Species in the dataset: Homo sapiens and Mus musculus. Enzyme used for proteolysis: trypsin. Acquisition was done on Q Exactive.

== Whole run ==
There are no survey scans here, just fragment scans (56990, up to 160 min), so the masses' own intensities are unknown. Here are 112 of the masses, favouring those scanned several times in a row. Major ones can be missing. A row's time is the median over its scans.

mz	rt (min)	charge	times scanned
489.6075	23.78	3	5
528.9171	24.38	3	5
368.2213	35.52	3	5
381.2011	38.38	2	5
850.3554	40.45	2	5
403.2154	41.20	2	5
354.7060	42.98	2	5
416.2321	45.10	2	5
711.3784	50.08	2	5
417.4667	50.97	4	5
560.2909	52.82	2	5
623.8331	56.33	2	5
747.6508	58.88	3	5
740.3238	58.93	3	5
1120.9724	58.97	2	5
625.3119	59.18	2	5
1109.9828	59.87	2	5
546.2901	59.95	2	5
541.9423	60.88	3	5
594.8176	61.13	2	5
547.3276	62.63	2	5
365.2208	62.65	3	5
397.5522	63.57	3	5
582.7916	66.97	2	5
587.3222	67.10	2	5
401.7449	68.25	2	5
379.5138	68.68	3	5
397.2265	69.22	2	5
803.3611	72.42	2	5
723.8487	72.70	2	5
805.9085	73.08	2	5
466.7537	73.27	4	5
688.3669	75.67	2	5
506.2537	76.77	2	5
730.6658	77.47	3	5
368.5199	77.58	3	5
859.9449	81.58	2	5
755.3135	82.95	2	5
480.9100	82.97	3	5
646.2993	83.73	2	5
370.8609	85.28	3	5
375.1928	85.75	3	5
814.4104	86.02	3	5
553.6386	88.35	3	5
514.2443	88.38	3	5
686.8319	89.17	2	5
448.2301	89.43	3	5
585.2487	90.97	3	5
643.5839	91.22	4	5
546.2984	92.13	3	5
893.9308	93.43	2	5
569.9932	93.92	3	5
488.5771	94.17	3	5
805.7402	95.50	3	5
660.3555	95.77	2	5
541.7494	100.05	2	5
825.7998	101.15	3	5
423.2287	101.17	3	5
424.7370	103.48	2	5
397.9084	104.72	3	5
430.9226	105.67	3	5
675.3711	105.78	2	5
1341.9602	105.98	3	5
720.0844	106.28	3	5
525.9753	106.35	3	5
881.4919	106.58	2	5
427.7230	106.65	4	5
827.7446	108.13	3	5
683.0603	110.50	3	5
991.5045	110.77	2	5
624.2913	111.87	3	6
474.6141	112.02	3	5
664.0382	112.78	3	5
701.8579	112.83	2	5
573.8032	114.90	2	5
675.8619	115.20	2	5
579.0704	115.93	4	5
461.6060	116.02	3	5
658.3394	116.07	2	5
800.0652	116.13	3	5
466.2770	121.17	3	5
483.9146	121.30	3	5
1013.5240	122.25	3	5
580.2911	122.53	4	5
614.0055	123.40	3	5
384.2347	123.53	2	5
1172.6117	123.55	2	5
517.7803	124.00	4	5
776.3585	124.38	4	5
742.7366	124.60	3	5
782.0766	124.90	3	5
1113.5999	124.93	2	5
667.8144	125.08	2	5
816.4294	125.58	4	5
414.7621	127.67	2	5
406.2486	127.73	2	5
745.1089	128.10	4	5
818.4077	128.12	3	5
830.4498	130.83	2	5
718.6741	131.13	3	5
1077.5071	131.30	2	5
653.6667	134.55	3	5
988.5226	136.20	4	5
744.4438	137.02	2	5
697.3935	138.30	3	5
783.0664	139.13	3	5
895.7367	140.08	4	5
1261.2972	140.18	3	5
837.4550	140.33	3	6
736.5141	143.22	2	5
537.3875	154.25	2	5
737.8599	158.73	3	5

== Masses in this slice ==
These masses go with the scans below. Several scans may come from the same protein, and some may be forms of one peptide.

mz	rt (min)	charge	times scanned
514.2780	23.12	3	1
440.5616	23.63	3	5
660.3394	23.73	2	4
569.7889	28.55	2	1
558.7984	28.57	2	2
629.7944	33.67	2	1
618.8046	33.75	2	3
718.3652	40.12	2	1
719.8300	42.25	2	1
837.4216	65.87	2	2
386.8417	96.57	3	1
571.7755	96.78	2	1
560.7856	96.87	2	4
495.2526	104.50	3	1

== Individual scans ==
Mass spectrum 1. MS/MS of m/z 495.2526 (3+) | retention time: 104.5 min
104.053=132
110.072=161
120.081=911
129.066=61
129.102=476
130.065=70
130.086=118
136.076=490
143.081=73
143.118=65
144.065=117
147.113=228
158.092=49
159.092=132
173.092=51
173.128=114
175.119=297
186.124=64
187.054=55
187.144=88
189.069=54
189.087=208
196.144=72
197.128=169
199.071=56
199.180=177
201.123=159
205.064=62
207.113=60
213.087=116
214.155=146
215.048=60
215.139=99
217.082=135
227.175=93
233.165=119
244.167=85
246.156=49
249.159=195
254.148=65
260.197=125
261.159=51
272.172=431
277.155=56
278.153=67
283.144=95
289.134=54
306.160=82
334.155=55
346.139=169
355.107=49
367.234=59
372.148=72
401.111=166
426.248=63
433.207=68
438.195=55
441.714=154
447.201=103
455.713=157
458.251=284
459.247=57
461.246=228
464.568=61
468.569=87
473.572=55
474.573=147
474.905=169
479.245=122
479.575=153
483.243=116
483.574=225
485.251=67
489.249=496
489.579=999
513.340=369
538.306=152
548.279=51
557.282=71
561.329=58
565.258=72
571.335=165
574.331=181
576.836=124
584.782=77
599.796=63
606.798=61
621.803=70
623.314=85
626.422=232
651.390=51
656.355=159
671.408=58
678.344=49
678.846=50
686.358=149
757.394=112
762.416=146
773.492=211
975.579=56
Marked peaks: 489.579 is parent-NH3+++, 489.249 is parent-H2O+++, 175.119 is y1, 461.246 is y4, 574.331 is y5, 214.155 is a2, 565.258 is y10++, 621.803 is y11++, 678.846 is y12++ isotope, 158.092 is y1-NH3, 246.156 is y2, 678.344 is y12++
Ranking: {"QLLTLSSELSQAR, carrying a calcium ion in place of two protons (+37.947 Da) at an undetermined site": "leaning"}

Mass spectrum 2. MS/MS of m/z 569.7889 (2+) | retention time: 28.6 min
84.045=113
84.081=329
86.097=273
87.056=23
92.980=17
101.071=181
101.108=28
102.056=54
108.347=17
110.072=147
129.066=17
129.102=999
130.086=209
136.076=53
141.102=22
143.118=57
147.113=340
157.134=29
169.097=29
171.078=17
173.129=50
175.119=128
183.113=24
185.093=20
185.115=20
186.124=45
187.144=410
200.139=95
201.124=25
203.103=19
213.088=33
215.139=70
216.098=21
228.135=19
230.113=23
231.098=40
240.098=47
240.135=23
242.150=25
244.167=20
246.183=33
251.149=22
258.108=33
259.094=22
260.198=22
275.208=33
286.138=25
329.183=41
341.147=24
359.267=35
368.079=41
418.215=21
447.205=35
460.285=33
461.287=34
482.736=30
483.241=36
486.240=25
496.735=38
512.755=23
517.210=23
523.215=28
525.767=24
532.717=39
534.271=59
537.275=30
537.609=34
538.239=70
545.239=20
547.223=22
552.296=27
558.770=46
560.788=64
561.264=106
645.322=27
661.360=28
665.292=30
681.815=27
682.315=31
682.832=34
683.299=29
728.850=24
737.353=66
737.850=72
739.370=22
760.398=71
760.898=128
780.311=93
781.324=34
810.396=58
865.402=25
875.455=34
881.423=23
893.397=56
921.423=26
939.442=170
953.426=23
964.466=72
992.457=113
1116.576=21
Marked peaks: 129.102 is y1-H2O, 147.113 is y1, 84.081 is immonium K-NH3, 86.097 is immonium L/I, 130.086 is y1-NH3, 101.071 is immonium Q, 939.442 is y8, 84.045 is immonium E-H2O, 992.457 is b9, 200.139 is b2, 780.311 is b7, 964.466 is a9, 560.788 is parent-H2O++, 534.271 is y9++, 810.396 is y7, 893.397 is b8, 102.056 is immonium E, 329.183 is b3, 496.735 is b9++, 359.267 is y3, 447.205 is b8++, 246.183 is y2, 665.292 is b6, 101.108 is immonium K, 921.423 is y8-H2O, 865.402 is a8, 525.767 is y9-NH3++, 183.113 is b2-NH3, 739.370 is y6
Ranking: {"AKEAQDDLVK and a sodium ion in place of a proton (+21.982 Da), position not fixed by the fragments": "fairly confident"}

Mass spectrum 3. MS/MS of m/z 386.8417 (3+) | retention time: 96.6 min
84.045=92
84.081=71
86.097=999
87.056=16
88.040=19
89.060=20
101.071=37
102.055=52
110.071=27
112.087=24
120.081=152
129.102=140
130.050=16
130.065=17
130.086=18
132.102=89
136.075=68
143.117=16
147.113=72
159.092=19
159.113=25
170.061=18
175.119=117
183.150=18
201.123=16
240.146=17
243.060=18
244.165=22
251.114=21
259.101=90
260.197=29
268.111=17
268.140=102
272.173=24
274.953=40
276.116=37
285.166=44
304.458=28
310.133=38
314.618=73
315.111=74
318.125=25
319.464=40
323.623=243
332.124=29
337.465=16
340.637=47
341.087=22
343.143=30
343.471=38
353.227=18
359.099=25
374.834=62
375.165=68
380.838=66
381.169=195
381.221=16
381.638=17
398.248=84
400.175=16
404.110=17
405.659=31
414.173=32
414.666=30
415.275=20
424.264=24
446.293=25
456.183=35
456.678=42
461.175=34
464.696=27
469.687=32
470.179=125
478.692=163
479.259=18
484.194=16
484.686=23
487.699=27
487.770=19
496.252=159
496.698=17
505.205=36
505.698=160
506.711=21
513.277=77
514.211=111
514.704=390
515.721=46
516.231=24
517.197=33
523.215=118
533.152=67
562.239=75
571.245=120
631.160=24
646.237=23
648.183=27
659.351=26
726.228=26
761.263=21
Marked peaks: none
Ranking: unknown

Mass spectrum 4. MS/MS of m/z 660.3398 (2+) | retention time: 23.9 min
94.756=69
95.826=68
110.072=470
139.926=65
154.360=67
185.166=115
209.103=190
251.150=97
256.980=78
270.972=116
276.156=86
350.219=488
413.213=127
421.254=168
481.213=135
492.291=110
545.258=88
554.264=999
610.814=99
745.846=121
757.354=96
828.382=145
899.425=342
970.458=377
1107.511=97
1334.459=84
Marked peaks: 554.264 is y11++, 350.219 is b3, 110.072 is immonium H, 970.458 is y10, 899.425 is y9, 209.103 is int. HA, 421.254 is b4, 828.382 is y8, 413.213 is y3, 185.166 is a2, 492.291 is b5, 610.814 is y12++, 251.150 is int. LH, 1107.511 is y11, 757.354 is y7, 545.258 is y11-H2O++, 276.156 is y2
Ranking: {"VLHAAASAGEHEK": "confident"}

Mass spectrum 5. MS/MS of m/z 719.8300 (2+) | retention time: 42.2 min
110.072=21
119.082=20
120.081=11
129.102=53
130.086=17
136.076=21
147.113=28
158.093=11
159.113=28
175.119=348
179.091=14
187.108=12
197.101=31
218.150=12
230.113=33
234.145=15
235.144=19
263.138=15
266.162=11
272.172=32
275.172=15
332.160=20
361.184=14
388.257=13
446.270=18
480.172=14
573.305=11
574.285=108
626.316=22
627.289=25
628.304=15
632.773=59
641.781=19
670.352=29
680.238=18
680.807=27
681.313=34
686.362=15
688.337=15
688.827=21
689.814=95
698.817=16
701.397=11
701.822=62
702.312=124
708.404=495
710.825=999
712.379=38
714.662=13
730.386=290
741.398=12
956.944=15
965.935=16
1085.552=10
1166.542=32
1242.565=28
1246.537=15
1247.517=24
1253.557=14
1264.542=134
Marked peaks: 710.825 is parent-H2O++, 175.119 is y1, 1264.542 is b11, 632.773 is b11++, 1247.517 is b11-NH3, 1246.537 is b11-H2O, 480.172 is b4, 361.184 is y3, 741.398 is y6-H2O, 158.093 is y1-NH3
Ranking: {"AQEEAERLEADR plus a sodium ion in place of a proton (+21.982 Da), site not determined": "doubtful"}

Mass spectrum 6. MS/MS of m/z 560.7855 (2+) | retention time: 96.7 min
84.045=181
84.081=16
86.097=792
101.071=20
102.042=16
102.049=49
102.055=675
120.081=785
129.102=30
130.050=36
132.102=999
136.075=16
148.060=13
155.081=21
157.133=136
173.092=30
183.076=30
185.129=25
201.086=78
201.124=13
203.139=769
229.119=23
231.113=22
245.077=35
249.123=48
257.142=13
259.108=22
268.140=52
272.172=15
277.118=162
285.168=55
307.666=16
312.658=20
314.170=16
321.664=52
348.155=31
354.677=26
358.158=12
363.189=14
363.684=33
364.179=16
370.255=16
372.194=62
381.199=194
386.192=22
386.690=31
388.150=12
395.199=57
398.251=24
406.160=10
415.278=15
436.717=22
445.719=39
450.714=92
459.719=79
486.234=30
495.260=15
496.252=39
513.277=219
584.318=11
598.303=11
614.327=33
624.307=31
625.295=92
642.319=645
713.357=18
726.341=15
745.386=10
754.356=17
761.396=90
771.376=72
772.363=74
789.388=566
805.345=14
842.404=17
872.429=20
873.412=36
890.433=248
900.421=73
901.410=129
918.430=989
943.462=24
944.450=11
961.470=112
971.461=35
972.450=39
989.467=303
Marked peaks: 132.102 is y1, 918.430 is b7, 86.097 is immonium L/I, 120.081 is immonium F, 203.139 is y2, 102.055 is immonium E, 642.319 is b5, 789.388 is b6, 989.467 is b8, 890.433 is a7, 513.277 is b4, 84.045 is immonium E-H2O, 277.118 is int. EF, 901.410 is b7-NH3, 961.470 is a8, 625.295 is b5-NH3, 450.714 is b7-H2O++, 761.396 is a6, 459.719 is b7++, 201.086 is int. EA, 772.363 is b6-NH3, 900.421 is b7-H2O, 771.376 is b6-H2O, 395.199 is b6++, 285.168 is b2, 268.140 is b2-NH3, 321.664 is b5++, 249.123 is int. EF-CO, 972.450 is b8-NH3, 496.252 is b4-NH3, 971.461 is b8-H2O, 245.077 is int. DE, 614.327 is a5, 624.307 is b5-H2O, 348.155 is int. FEA, 486.234 is b8-H2O++, 183.076 is int. EA-H2O, 173.092 is int. EA-CO, 185.129 is y2-H2O, 398.251 is b3, 229.119 is int. ID, 386.192 is b6-H2O++, 259.108 is int. EF-H2O, 101.071 is a1, 312.658 is b5-H2O++, 314.170 is y3-H2O, 370.255 is a3, 201.124 is int. ID-CO, 257.142 is b4++, 358.158 is int. IDE, 388.150 is int. EFE-H2O, 406.160 is int. EFE
Ranking: {"QRIDEFEAL": "confident"}

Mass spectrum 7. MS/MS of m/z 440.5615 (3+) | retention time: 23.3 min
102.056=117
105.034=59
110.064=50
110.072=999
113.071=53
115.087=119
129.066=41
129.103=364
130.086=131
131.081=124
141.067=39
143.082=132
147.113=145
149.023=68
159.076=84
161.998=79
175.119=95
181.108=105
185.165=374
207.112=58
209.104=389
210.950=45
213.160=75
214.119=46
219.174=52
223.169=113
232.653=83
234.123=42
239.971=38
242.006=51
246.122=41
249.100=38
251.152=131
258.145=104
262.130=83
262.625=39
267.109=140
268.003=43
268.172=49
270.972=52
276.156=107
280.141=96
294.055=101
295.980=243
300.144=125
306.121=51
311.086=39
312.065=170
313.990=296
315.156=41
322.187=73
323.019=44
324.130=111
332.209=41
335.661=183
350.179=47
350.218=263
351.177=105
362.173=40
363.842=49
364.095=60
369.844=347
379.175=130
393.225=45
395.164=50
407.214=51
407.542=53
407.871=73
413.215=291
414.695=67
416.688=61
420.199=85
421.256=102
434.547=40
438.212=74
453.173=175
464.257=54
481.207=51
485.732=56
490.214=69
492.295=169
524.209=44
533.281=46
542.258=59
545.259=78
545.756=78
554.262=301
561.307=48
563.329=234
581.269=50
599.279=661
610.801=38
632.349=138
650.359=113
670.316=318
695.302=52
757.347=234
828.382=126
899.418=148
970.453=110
The same neutral mass as scan 4, in a different charge state. Shared peaks include that scan's y2, y3, y7, y8, y9, y10, y11++ and y12++.
Marked peaks: 110.072 is immonium H, 599.279 is y5, 209.104 is int. HA, 185.165 is a2, 129.103 is y1-H2O, 369.844 is y11+++, 670.316 is y6, 554.262 is y11++, 413.215 is y3, 350.218 is b3, 563.329 is b6, 757.347 is y7, 335.661 is y6++, 453.173 is int. GEHE, 492.295 is b5, 899.418 is y9, 147.113 is y1, 267.109 is int. EH, 632.349 is b7-H2O, 143.082 is int. AA, 251.152 is int. LH, 130.086 is y1-NH3, 379.175 is y7++, 828.382 is y8, 300.144 is y5++, 131.081 is int. AS-CO, 115.087 is int. AA-CO, 102.056 is immonium E, 650.359 is b7, 324.130 is int. GEH, 970.453 is y10, 276.156 is y2, 351.177 is int. HAAA, 181.108 is int. HA-CO, 258.145 is y2-H2O, 421.256 is b4, 280.141 is int. HAA, 159.076 is int. AS, 545.259 is y11-H2O++, 545.756 is y11-NH3++, 213.160 is b2, 322.187 is int. LHA, 414.695 is y8++, 542.258 is y4, 207.112 is y3++, 485.732 is y10++, 407.542 is y12+++, 306.121 is int. GEH-H2O, 395.164 is int. AGEH, 581.269 is y5-H2O, 214.119 is int. AAA, 393.225 is int. LHAA, 129.066 is int. AG, 332.209 is b3-H2O, 141.067 is int. AS-H2O, 262.625 is y4-H2O++, 610.801 is y12++, 249.100 is int. EH-H2O
Ranking: {"VLHAAASAGEHEK": "confident"}

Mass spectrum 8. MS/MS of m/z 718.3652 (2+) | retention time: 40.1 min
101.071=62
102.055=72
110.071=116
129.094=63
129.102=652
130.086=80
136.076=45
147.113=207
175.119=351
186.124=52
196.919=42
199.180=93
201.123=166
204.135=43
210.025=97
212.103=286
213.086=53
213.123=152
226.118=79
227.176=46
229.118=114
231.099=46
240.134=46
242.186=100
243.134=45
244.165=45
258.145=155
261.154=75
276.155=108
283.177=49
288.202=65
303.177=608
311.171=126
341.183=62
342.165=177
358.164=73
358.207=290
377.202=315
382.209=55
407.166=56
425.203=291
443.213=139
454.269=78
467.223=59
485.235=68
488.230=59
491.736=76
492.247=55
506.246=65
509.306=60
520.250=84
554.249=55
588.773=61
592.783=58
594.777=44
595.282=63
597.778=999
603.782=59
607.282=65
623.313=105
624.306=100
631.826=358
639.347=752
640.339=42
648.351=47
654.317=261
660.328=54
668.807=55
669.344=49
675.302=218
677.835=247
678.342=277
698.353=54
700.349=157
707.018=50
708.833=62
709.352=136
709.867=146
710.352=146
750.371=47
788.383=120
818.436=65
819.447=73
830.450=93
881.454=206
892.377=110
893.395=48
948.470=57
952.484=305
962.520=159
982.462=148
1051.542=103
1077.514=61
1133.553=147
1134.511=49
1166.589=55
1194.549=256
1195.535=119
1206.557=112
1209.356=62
Marked peaks: 597.778 is y11++, 303.177 is y2, 175.119 is y1, 654.317 is y12++, 1194.549 is y11, 675.302 is y6, 982.462 is y9, 1133.553 is b11, 709.352 is parent-H2O++, 788.383 is y7, 110.071 is immonium H, 242.186 is b2, 520.250 is int. PDGHL, 454.269 is b4, 491.736 is y9++, 102.055 is immonium E, 101.071 is immonium Q, 588.773 is y11-H2O++, 407.166 is int. PDGH, 648.351 is b6
Ranking: {"KLPDGHLGAEDQR": "confident"}
Probable co-eluting peptide: SSPNVANQPPSPGGK, charge 2, m/z 718.86; its peaks: 147.113 is y1, 204.135 is y2, 261.154 is y3, 358.207 is y4, 485.235 is b5, 639.347 is y7, 952.484 is y10

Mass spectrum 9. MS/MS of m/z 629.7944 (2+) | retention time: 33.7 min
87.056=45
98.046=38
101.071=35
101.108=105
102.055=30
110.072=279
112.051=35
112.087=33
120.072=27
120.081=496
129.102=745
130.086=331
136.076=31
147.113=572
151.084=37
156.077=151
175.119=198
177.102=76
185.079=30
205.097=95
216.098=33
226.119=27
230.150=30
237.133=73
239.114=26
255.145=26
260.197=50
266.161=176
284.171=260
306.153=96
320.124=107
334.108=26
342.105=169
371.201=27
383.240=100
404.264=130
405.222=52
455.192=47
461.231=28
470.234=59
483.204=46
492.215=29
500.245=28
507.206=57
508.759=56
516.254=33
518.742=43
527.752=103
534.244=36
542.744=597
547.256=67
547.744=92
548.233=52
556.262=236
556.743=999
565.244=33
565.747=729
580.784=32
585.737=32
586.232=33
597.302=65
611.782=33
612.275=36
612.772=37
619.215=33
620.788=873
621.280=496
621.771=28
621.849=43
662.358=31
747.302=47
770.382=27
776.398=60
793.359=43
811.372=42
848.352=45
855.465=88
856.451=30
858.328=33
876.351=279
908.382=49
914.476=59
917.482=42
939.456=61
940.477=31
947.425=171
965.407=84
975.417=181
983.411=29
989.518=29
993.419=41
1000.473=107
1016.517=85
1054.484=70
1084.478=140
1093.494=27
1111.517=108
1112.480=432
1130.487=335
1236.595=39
Marked peaks: none
Ranking: no confident match

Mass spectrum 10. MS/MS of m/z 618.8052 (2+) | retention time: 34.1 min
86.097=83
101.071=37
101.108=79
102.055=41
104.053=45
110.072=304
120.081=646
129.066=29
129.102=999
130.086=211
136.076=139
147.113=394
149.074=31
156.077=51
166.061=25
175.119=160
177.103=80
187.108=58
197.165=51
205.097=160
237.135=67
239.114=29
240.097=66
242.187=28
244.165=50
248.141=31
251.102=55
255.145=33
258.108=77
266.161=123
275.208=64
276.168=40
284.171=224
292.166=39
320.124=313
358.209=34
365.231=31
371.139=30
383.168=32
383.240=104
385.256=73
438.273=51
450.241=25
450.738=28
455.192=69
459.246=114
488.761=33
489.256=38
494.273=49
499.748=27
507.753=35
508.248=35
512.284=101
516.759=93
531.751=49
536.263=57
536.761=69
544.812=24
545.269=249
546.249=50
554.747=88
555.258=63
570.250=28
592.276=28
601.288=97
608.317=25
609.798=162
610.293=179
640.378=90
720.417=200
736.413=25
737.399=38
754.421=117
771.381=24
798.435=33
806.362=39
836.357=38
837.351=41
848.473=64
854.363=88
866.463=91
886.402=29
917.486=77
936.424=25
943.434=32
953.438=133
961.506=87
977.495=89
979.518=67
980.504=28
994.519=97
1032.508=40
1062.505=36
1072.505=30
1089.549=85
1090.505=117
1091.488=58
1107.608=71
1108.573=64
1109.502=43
Marked peaks: 129.102 is y1-H2O, 120.081 is immonium F, 147.113 is y1, 320.124 is b3, 110.072 is immonium H, 545.269 is y9++, 284.171 is y2, 130.086 is y1-NH3, 610.293 is parent-NH3++, 609.798 is parent-H2O++, 205.097 is b2, 136.076 is immonium Y, 953.438 is b8, 266.161 is y2-H2O, 1090.505 is b9, 754.421 is y6, 459.246 is y7++, 383.240 is y3, 512.284 is y4, 516.759 is y8++, 640.378 is y5, 854.363 is b7, 177.103 is a2, 101.108 is immonium K, 917.486 is y7, 536.761 is y9-NH3++, 237.135 is int. VH, 536.263 is y9-H2O++, 494.273 is y4-H2O, 102.055 is immonium E, 1032.508 is y8, 836.357 is b7-H2O, 737.399 is y6-NH3, 1062.505 is a9, 508.248 is y8-NH3++, 507.753 is y8-H2O++, 365.231 is y3-H2O, 450.738 is y7-H2O++ isotope, 736.413 is y6-H2O, 450.241 is y7-H2O++
Ranking: {"FGDYNKEVHK": "confident"}

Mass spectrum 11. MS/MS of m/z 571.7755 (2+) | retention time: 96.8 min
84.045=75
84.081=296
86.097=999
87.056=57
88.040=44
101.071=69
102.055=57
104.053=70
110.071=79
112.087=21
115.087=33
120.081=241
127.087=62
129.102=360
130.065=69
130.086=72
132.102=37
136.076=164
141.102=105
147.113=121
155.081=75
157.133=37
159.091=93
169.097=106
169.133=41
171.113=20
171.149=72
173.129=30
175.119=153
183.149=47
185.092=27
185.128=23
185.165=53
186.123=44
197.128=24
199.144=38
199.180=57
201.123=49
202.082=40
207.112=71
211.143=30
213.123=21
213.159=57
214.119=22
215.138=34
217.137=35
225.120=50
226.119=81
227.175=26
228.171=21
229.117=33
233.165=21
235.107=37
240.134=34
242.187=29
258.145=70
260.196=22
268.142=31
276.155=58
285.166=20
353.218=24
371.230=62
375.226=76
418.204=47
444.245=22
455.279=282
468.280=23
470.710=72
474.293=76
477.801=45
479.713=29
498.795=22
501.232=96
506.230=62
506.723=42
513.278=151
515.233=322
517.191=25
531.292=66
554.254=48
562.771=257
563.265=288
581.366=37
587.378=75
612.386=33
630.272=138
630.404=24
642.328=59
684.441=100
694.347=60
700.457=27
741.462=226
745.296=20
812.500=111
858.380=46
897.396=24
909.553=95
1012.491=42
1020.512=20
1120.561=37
Marked peaks: 86.097 is immonium L/I, 563.265 is parent-NH3++, 562.771 is parent-H2O++, 120.081 is immonium F, 513.278 is b4, 630.272 is y5, 501.232 is y4, 84.045 is immonium E-H2O, 470.710 is b7++, 101.071 is a1, 506.230 is b8++, 642.328 is b5, 102.055 is immonium E, 858.380 is y7, 88.040 is immonium D, 132.102 is y1, 268.142 is b2-NH3, 185.128 is y2-H2O, 112.087 is immonium R-NH3, 285.166 is b2, 745.296 is y6
Ranking: {"QRIDEFEAL plus a sodium ion in place of a proton (+21.982 Da), site not determined": "doubtful"}

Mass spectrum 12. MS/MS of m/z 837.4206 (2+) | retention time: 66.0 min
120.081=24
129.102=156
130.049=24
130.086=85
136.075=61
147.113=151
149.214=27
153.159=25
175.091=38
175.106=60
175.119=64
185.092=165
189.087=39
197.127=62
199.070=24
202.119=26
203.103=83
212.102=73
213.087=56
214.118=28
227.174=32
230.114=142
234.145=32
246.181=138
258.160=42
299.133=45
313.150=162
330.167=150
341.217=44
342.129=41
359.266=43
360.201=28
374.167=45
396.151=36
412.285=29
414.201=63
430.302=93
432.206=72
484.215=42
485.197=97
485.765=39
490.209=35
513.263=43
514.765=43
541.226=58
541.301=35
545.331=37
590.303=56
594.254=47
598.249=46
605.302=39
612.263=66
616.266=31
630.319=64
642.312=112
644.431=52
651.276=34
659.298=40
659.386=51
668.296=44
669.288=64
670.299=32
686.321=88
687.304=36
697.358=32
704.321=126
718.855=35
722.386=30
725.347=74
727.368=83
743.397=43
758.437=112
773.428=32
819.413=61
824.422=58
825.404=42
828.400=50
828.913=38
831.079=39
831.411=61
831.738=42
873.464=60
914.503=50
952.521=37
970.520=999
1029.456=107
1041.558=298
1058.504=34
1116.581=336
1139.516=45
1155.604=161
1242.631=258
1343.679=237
Marked peaks: 970.520 is y9, 1041.558 is y10, 1242.631 is y12, 1343.679 is y13, 185.092 is b2-H2O, 313.150 is b3-H2O, 1155.604 is y11, 129.102 is y1-H2O, 147.113 is y1, 230.114 is int. TQ, 246.181 is y2, 704.321 is b7, 758.437 is y7, 430.302 is y4, 130.086 is y1-NH3, 203.103 is b2, 727.368 is y14-H2O++, 212.102 is int. TQ-H2O, 432.206 is b4, 612.263 is int. PDVNDA, 414.201 is b4-H2O, 873.464 is y8, 175.106 is a2, 541.226 is int. PDVND, 213.087 is int. PD, 374.167 is int. TSNA, 359.266 is y3, 485.765 is y9++, 189.087 is int. TS, 828.913 is parent-NH3++, 545.331 is y5, 214.118 is int. VN, 202.119 is int. TQ-CO
Ranking: {"TTQTSNAPDVNDAIVK": "confident"}

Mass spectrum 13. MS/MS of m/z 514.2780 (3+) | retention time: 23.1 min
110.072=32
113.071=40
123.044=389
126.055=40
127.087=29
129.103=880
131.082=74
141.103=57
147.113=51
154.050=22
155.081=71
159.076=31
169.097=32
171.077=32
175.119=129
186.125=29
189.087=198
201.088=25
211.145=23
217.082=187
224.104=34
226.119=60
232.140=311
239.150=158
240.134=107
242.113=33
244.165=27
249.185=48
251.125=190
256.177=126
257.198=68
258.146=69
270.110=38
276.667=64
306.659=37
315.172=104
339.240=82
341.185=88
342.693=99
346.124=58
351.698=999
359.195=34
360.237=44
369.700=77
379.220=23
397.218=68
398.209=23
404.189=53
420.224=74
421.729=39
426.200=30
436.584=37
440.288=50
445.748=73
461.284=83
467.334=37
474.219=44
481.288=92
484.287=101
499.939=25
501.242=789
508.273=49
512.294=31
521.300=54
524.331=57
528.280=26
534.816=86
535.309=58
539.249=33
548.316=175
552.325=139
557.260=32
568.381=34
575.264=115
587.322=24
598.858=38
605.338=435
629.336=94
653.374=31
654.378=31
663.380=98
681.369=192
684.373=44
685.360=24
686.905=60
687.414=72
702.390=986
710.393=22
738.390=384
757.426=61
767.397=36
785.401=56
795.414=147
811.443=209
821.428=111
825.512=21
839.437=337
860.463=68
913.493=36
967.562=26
Marked peaks: 351.698 is y7++, 702.390 is y7, 605.338 is y6, 738.390 is b7, 839.437 is b8, 232.140 is b4-H2O++, 811.443 is a8, 189.087 is int. ST, 681.369 is b6, 548.316 is y5, 239.150 is b2-NH3, 552.325 is b5, 175.119 is y1, 256.177 is b2, 821.428 is b8-H2O, 342.693 is y7-H2O++, 481.288 is b4, 341.185 is b6++, 461.284 is y4, 369.700 is b7++, 420.224 is b8++, 131.082 is int. GT-CO, 155.081 is int. PG, 860.463 is y9, 276.667 is b5++, 226.119 is int. PQ, 524.331 is a5, 508.273 is parent-H2O+++, 684.373 is y7-H2O, 360.237 is y3, 421.729 is y9-H2O++, 224.104 is int. PGS-H2O, 242.113 is int. PGS, 171.077 is int. ST-H2O, 159.076 is int. GT, 653.374 is a6, 426.200 is int. PQAE, 186.125 is int. GK, 127.087 is int. PG-CO, 528.280 is int. PGSTGK, 201.088 is int. AE, 587.322 is y6-H2O, 685.360 is y7-NH3, 710.393 is a7
Ranking: {"VRPQAEGTPGSTGKR": "confident"}
Probable co-eluting peptide: SEEKTPIKKPGDGR, charge 3, m/z 514.61; its peaks: 217.082 is b2, 346.124 is b3, 404.189 is y4, 474.219 is b4, 501.242 is y5, 575.264 is b5, 629.336 is y6, 785.401 is b7

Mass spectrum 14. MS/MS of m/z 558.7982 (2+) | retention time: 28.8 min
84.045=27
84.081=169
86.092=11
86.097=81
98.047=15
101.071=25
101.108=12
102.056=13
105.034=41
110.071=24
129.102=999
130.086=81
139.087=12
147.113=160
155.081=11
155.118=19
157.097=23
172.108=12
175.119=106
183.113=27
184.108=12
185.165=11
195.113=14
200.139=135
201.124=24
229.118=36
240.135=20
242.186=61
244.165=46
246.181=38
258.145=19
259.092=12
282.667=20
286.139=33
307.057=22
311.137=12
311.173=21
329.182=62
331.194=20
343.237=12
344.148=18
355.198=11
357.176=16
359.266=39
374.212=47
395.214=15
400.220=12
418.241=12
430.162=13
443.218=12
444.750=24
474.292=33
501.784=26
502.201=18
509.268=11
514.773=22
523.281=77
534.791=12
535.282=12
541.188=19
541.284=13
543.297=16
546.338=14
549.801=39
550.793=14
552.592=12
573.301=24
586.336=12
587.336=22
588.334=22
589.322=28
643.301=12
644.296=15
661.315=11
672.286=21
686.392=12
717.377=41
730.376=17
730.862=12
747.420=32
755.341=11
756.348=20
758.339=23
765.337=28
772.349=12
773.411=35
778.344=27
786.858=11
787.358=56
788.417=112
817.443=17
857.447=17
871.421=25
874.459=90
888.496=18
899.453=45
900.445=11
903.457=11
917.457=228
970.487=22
Against scan 2, the neutral mass is about 21.98 Da lighter. The peaks in common include scan 2's b2, b3, y1, y2 and y3. Shifted by that mass: scan 2's b6 to 643.301, b7 to 758.339, b8 to 871.421, b9 to 970.487, y6 to 717.377.
Marked peaks: 129.102 is y1-H2O, 917.457 is y8, 84.081 is immonium K-NH3, 147.113 is y1, 200.139 is b2, 788.417 is y7, 86.097 is immonium L/I, 130.086 is y1-NH3, 523.281 is y9++, 329.182 is b3, 899.453 is y8-H2O, 717.377 is y6, 359.266 is y3, 549.801 is parent-H2O++, 246.181 is y2, 474.292 is y4, 589.322 is y5, 183.113 is b2-NH3, 84.045 is immonium E-H2O, 871.421 is b8, 101.071 is immonium Q, 758.339 is b7, 514.773 is y9-NH3++, 970.487 is b9, 311.173 is b3-H2O, 344.148 is int. DDL, 102.056 is immonium E, 400.220 is b4, 101.108 is immonium K, 643.301 is b6, 443.218 is int. DDLV
Ranking: {"AKEAQDDLVK": "confident"}

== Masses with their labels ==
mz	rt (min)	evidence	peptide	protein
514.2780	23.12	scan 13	VRPQAEGTPGSTGKR	ADNP2
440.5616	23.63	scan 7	VLHAAASAGEHEK	CHTF18
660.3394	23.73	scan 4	VLHAAASAGEHEK	CHTF18
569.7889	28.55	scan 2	AKEAQDDLVK and a sodium ion in place of a proton (+21.982 Da), position not fixed by the fragments	EZR
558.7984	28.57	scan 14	AKEAQDDLVK	EZR
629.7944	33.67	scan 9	unlabelled	-
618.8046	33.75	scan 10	FGDYNKEVHK	EZR
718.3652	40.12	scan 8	KLPDGHLGAEDQR	ADNP2
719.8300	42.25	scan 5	AQEEAERLEADR with a sodium ion in place of a proton (+21.982 Da) (unlocalised) (only a guess)	EZR, if the peptide is right
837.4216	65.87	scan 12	TTQTSNAPDVNDAIVK	BLTP3B
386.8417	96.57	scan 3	unlabelled	-
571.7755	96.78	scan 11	QRIDEFEAL, carrying a sodium ion in place of a proton (+21.982 Da) at an undetermined site (only a guess)	EZR, if the peptide is right
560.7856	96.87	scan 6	QRIDEFEAL	EZR
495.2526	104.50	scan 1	QLLTLSSELSQAR with a calcium ion in place of two protons (+37.947 Da); the site is not settled (uncertain)	EZR, if the peptide is right

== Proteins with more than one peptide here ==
- Scans 2, 6, 10 and 14: 3 peptides of Ezrin (EZR, P15311). These scans cover residues 134-143, 449-458 and 578-586 of its 586 residues. Scans 1, 5 and 11 may belong here too.
- Scans 8 and 13: 2 peptides of Activity-dependent neuroprotector homeobox protein 2 (ADNP2, Q6IQ32). These scans cover residues 859-873 and 979-991 of its 1131 residues.